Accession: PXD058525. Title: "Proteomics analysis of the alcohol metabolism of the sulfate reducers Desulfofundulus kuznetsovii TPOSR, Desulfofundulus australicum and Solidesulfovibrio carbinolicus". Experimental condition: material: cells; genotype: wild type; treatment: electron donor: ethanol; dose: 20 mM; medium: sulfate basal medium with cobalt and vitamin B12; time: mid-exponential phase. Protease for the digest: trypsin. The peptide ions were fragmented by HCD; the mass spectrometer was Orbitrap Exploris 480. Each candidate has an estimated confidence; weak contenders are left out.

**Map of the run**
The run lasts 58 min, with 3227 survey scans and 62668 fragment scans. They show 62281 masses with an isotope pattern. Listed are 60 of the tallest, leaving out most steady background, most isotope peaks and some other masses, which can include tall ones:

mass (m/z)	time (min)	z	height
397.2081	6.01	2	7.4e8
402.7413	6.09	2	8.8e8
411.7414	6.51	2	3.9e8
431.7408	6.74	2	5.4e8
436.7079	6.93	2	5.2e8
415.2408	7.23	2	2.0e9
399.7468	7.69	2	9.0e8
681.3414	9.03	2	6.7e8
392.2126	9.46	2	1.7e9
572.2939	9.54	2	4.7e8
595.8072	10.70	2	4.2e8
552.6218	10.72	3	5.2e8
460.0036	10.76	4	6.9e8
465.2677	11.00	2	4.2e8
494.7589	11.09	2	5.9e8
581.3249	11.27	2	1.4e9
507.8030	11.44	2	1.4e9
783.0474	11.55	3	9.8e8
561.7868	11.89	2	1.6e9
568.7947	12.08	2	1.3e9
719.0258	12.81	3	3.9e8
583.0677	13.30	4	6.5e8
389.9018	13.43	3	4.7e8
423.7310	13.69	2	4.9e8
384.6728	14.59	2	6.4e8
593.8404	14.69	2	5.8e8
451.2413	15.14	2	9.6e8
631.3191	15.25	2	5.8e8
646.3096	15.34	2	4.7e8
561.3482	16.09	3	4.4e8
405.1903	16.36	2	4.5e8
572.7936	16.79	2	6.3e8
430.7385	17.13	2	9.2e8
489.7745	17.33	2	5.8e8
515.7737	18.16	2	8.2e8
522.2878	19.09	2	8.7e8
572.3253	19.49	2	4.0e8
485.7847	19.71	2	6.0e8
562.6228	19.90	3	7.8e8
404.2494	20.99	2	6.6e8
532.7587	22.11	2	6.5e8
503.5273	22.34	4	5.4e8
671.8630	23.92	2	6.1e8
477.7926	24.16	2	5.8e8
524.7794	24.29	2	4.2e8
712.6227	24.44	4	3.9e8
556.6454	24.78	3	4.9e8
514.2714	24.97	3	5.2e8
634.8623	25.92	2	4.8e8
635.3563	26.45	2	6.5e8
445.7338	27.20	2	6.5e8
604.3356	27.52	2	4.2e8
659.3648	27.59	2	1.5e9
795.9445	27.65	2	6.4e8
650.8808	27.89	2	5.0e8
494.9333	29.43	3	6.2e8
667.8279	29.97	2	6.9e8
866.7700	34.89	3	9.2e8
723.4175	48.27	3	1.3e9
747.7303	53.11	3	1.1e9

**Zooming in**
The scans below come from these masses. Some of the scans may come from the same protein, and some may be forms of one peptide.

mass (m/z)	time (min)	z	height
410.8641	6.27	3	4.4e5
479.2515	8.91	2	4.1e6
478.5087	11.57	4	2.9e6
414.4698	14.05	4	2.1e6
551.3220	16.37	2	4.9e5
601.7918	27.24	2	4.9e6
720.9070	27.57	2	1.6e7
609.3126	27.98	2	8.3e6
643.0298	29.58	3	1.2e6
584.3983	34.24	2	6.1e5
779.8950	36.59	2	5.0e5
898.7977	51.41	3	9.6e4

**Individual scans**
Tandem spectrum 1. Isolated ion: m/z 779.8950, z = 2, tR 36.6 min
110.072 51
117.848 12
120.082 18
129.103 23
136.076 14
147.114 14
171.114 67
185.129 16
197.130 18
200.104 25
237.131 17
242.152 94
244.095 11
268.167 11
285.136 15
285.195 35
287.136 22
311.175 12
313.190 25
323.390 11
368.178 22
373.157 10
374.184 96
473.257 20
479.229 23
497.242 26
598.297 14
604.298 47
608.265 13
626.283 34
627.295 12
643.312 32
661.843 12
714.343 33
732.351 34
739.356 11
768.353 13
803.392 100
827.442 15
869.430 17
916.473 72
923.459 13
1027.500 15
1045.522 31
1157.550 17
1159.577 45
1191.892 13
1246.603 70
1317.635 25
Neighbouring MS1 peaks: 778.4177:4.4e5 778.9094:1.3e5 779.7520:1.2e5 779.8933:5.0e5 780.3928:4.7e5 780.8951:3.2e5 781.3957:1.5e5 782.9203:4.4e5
Peptide: AGAAEAFARAGAADPGR (very low)
Identified fragments:
b10: 916.473
y12: 1159.577
y7-NH3: 626.283
y8: 714.343
y7: 643.312
y5-H2O: 497.242
b3: 200.104
imm(F): 120.082
b12-NH3: 1027.500
y10-H2O: 923.459

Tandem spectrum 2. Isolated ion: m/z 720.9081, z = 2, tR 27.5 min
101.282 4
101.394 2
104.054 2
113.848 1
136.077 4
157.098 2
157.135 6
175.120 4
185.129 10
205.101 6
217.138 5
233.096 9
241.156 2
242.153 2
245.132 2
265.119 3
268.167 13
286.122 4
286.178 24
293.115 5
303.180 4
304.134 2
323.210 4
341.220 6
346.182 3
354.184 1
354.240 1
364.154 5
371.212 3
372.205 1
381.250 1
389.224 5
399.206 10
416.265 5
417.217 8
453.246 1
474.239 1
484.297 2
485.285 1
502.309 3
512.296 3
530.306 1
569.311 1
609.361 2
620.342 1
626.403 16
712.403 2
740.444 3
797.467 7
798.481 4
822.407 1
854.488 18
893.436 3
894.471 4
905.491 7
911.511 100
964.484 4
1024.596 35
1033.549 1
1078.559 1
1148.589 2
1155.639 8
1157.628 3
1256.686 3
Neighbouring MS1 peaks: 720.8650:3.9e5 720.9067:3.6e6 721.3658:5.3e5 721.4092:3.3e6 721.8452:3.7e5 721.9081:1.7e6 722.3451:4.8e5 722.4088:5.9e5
Peptide: LATMIGGGNPILQR (high)
Identified fragments:
y9: 911.511
y10: 1024.596
b3: 286.178
y8: 854.488
y5: 626.403
b3-H2O: 268.167
b4-H2O: 399.206
b2: 185.129
int TM: 233.096
y11: 1155.639
b4: 417.217
y7: 797.467
a2: 157.135
int TM-CO: 205.101
y3: 416.265
a4: 389.224
int MI-CO: 217.138
y1: 175.120
int ATM-H2O: 286.122
y2: 303.180
int TMI: 346.182
y12: 1256.686
a5: 502.309
y6: 740.444
b5-H2O: 512.296
imm(M): 104.054
int MI: 245.132
int ATM: 304.134
int LQ: 242.153
b5: 530.306
b6-H2O: 569.311
Probably co-isolated: YEAIAAEADAAFAK/2 at m/z 720.86, with b2 293.115, b3 364.154, y8 822.407, y9 893.436, y10 964.484

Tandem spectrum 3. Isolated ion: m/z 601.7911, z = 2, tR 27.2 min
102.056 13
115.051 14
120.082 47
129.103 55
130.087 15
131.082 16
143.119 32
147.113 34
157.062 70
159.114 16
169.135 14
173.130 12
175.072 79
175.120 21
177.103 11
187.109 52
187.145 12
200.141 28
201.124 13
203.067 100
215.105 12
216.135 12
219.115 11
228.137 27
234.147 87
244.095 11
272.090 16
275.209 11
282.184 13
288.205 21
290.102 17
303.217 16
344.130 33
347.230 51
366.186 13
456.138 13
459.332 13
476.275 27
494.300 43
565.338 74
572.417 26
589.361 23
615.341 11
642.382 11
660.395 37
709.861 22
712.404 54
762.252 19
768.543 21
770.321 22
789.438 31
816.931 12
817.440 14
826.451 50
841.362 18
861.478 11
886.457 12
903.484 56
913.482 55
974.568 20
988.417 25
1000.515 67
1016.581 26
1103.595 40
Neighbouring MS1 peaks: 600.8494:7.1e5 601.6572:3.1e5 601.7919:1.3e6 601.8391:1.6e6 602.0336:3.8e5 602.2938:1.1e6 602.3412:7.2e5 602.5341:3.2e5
Peptide: SDSSNFAFLSK (high)
Identified fragments:
b2: 203.067
y2: 234.147
a2: 175.072
y5: 565.338
y9: 1000.515
y1-H2O: 129.103
y8: 913.482
y6: 712.404
y3: 347.230
y7: 826.451
imm(F): 120.082
y4: 494.300
y1: 147.113
b3: 290.102
b3-H2O: 272.090
y1-NH3: 130.087
int LS: 201.124
int LS-CO: 173.130
y2-H2O: 216.135
int FA: 219.115
Probably co-isolated: VSLNEAIELSK/2 at m/z 601.84, with b2 187.109, y4 476.275, y5 589.361, y6 660.395, y7 789.438, y8 903.484, y10 1103.595

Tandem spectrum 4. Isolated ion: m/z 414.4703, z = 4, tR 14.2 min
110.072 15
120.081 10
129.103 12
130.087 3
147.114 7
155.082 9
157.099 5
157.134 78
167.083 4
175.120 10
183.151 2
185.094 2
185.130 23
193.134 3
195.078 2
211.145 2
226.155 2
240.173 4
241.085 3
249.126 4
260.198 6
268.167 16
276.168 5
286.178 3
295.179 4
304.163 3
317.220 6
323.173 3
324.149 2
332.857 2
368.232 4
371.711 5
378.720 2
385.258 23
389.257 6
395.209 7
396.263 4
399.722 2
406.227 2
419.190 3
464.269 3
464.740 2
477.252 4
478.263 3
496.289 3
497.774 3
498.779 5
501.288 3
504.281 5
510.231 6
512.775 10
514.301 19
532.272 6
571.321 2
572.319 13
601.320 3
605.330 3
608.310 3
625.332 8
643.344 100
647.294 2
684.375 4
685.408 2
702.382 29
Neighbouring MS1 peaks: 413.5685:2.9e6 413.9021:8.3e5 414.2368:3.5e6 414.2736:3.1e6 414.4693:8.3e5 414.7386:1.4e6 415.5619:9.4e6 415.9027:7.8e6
Peptide: HLGSDHLPAHIGAMAK (fairly high)
Identified fragments:
imm(H): 110.072
y1-H2O: 129.103
y1: 147.114
b4: 395.209
b5: 510.231
y5: 477.252
y1-NH3: 130.087
b6++: 324.149
b6: 647.294
y8++: 399.722
b9++: 464.740

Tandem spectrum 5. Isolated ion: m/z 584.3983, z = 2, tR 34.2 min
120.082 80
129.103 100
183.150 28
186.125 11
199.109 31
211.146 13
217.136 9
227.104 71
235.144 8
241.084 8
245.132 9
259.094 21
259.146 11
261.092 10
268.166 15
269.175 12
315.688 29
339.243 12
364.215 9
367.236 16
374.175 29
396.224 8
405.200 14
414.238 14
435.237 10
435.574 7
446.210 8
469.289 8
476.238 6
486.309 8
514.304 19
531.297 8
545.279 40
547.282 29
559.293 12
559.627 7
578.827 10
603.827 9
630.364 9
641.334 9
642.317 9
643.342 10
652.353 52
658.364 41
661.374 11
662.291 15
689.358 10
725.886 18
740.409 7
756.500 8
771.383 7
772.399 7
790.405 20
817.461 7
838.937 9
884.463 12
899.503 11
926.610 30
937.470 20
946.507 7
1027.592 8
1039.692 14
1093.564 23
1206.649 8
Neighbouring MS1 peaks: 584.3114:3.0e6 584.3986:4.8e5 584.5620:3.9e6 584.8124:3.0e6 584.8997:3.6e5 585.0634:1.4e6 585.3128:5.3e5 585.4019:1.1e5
Peptide: KLGIELLLIR (medium)
Identified fragments:
y8: 926.610
y9: 1039.692
y6: 756.500

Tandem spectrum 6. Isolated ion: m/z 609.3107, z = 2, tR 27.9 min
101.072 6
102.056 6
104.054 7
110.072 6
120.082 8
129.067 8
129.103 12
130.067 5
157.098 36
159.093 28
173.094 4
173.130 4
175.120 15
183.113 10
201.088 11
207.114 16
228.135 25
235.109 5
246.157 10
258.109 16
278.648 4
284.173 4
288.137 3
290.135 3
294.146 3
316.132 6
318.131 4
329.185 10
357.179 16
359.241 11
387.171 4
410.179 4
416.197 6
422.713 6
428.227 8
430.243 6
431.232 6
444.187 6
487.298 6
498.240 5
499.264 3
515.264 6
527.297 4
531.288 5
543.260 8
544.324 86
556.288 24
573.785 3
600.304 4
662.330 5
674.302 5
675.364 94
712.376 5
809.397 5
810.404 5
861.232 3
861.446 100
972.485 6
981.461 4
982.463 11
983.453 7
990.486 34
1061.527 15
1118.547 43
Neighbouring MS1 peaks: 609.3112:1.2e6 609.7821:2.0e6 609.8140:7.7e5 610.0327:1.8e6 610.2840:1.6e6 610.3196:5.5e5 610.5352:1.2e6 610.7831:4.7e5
Peptide: VGAEWMGQLAR (high)
Identified fragments:
y7: 861.446
y6: 675.364
y5: 544.324
y10: 1118.547
b2: 157.098
y8: 990.486
imm(W): 159.093
b3: 228.135
int GAE: 258.109
b4: 357.179
y9: 1061.527
y1: 175.120
a2: 129.103
int AE: 201.088
y3: 359.241
a4: 329.185
y2: 246.157
b5: 543.260
int GA: 129.067
imm(M): 104.054
int EW: 316.132
imm(E): 102.056
imm(Q): 101.072
y7-NH3++: 422.713
y8-H2O: 972.485
y4: 487.298
a5: 515.264
y7++: 431.232
int GAEW: 444.187
b6: 674.302
int AE-CO: 173.094
int AEW: 387.171
y5-NH3: 527.297
precursor-H2O++: 600.304
int WM: 318.131
int EW-CO: 288.137
int WM-CO: 290.135
Probably co-isolated: SFGDFMTPASR/2 at m/z 608.28, with b2 235.109, y4 430.243, y5 531.288, y6 662.330, y7 809.397

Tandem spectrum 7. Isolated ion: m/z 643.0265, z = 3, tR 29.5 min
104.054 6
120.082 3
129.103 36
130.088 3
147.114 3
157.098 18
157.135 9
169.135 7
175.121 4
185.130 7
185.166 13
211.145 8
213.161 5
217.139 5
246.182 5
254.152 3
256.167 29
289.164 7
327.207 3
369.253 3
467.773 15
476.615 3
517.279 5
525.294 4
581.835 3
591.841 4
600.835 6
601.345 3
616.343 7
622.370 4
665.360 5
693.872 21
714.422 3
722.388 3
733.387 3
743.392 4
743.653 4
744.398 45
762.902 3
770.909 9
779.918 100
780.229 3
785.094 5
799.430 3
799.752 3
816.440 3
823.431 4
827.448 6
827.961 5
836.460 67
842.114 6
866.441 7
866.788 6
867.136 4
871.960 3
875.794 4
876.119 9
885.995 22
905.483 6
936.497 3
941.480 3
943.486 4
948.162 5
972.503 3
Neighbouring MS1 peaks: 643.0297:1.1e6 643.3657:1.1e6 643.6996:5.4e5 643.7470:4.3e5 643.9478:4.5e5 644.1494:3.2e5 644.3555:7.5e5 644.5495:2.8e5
Peptide: GVVIATGETVRDIVVEGGR (high)
Identified fragments:
y15++: 779.918
y16++: 836.460
y14++: 744.398
a2: 129.103
b3: 256.167
y17++: 885.995
y13++: 693.872
b2: 157.098
int VI-CO: 185.166
int IA-CO: 157.135
y15-H2O++: 770.909
y6: 616.343
y3: 289.164
int IA: 185.130
y16-H2O++: 827.448
y5: 517.279
y12++: 665.360
int VI: 213.161
y1: 175.121
y11-H2O++: 591.841
b4: 369.253

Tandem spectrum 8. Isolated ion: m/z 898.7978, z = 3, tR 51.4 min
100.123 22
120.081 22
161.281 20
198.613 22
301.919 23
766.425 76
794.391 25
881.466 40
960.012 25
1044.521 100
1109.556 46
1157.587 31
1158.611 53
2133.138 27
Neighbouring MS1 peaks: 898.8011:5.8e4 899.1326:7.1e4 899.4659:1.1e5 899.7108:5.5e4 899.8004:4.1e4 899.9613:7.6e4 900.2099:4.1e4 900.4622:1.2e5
Peptide: VEVHSEILSDITDVIYDPTFFVR (fairly high)
Identified fragments:
y8: 1044.521
y6: 766.425
b10: 1109.556
y7: 881.466
y9: 1157.587
b7: 794.391
imm(F): 120.081

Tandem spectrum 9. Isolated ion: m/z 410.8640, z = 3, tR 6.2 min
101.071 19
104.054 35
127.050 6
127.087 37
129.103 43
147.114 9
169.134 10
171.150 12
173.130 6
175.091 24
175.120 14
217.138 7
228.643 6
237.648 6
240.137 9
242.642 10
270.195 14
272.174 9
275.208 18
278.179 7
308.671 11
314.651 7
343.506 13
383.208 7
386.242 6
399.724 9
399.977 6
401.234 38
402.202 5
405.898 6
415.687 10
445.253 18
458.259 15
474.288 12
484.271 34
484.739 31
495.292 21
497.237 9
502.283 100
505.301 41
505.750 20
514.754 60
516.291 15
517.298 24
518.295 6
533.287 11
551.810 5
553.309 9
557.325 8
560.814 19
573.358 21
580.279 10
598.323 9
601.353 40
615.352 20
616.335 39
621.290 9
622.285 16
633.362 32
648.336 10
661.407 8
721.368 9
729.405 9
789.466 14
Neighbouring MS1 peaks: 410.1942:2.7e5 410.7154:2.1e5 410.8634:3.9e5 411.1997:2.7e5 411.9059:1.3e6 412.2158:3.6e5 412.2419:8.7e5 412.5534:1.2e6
Peptide: none found

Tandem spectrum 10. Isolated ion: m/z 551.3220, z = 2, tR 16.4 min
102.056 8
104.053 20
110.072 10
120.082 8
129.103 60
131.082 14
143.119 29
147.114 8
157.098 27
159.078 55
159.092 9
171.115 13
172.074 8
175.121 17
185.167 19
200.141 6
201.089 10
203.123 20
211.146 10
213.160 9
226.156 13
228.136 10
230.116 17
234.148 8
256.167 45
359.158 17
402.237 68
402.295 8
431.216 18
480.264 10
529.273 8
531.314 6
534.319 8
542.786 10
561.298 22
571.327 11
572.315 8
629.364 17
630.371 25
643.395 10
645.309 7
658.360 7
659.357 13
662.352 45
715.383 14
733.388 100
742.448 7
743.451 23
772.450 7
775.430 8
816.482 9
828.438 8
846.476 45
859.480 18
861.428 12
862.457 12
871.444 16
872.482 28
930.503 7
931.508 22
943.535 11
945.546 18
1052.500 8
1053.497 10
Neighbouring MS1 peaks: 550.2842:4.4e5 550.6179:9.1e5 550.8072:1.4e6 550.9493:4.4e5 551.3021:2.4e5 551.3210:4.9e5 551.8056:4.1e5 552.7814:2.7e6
Compared with scan 7, the neutral mass is about 825.43 Da lighter. Shared peaks include that scan's b2, b3 and y1.
Peptide: GVVIATGETVR (high)
Identified fragments:
y7: 733.388
a2: 129.103
b3: 256.167
y8: 846.476
y6: 662.352
b2: 157.098
y5: 561.298
y9: 945.546
y1: 175.121
y7-H2O: 715.383
b9: 828.438
imm(E): 102.056
y6-NH3: 645.309
Probably co-isolated: TGAEINIPASK/2 at m/z 550.81, with y1 147.114, b2 159.078, b3 230.116, y2 234.148, b4 359.158, y4 402.237, y6 629.364, y7 742.448

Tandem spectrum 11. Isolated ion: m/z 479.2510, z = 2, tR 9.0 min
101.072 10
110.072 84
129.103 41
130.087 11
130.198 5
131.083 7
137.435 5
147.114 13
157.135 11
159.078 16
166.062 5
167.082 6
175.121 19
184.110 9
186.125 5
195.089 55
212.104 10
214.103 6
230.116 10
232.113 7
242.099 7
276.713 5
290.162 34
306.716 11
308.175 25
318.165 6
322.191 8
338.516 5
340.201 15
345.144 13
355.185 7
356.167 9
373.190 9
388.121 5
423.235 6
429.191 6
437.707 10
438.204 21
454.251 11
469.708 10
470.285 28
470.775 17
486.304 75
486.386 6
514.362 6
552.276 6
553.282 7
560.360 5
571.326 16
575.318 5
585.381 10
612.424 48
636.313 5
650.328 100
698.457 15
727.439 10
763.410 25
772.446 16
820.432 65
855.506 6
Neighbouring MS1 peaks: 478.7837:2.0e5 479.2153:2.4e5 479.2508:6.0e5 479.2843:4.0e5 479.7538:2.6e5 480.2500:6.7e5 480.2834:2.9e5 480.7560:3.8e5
Peptide: HGLPYSQR (high)
Identified fragments:
y5: 650.328
imm(H): 110.072
y7: 820.432
b2: 195.089
b3-H2O: 290.162
y6: 763.410
b3: 308.175
y1: 175.121
imm(Q): 101.072
y3-NH3: 373.190
y4: 553.282

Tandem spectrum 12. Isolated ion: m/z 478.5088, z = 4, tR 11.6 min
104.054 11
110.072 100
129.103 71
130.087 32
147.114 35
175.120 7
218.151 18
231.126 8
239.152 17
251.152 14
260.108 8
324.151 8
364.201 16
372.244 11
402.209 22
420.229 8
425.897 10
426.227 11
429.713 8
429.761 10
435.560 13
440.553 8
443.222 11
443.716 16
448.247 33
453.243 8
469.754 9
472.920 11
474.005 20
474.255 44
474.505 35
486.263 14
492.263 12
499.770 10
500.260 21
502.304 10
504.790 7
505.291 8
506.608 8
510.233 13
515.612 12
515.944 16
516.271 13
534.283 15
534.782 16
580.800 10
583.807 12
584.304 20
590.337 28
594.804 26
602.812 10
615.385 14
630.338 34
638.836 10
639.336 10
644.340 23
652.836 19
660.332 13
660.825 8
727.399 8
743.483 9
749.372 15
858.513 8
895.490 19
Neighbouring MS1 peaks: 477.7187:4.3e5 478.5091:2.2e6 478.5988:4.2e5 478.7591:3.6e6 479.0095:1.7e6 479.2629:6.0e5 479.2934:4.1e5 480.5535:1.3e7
Peptide: QKHLGSDHLPAHIGAMAK (fairly high)
Identified fragments:
imm(H): 110.072
y1-H2O: 129.103
precursor-NH3++++: 474.255
y1: 147.114
precursor-NH3++++ isotope: 474.505
y9++: 448.247
y1-NH3: 130.087
y6: 590.337
b9-NH3++: 500.260
b11-NH3++: 584.304
precursor-H2O++++: 474.005
y9: 895.490
b12-NH3++: 652.836
y2: 218.151
b2-H2O: 239.152
y7++: 364.201
b8-NH3++: 443.716
int HL: 251.152
b11-H2O++: 583.807
imm(M): 104.054
b8-H2O++: 443.222
b9-H2O++: 499.770
y10++ isotope: 505.291
y15+++: 506.608
int GAM: 260.108
y4: 420.229
y7: 727.399
y10++: 504.790

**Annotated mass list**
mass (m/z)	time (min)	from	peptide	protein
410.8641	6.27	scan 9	unknown	-
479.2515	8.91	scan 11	HGLPYSQR	FAD-dependent oxidoreductase (A0A4P6HYJ1)
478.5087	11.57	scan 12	QKHLGSDHLPAHIGAMAK	FAD-dependent oxidoreductase (A0A4P6HYJ1)
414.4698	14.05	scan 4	HLGSDHLPAHIGAMAK	FAD-dependent oxidoreductase (A0A4P6HYJ1)
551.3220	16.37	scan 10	GVVIATGETVR	FAD-dependent oxidoreductase (A0A4P6HYJ1)
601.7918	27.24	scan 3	SDSSNFAFLSK	FAD-dependent oxidoreductase (A0A4P6HYJ1)
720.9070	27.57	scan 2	LATMIGGGNPILQR	FAD-dependent oxidoreductase (A0A4P6HYJ1)
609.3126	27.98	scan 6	VGAEWMGQLAR	FAD-dependent oxidoreductase (A0A4P6HYJ1)
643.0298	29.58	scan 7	GVVIATGETVRDIVVEGGR	FAD-dependent oxidoreductase (A0A4P6HYJ1)
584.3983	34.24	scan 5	KLGIELLLIR (uncertain)	FAD-dependent oxidoreductase (A0A4P6HYJ1), if the peptide is right
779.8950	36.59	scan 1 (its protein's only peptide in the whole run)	AGAAEAFARAGAADPGR (only a guess)	Uncharacterized protein (A0A4P6HMC0), if the peptide is right (rests on one peptide)
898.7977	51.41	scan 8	VEVHSEILSDITDVIYDPTFFVR	FAD-dependent oxidoreductase (A0A4P6HYJ1)

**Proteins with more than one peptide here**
- Scans 2, 3, 4, 6, 7, 8, 10, 11 and 12: 9 peptides of FAD-dependent oxidoreductase (C3Y92_03775, A0A4P6HYJ1, Solidesulfovibrio carbinolicus). These scans cover residues 147-164, 170-188, 211-221, 223-230, 238-260, 300-310 and 330-343 of its 466 residues. Scan 5 may belong here too.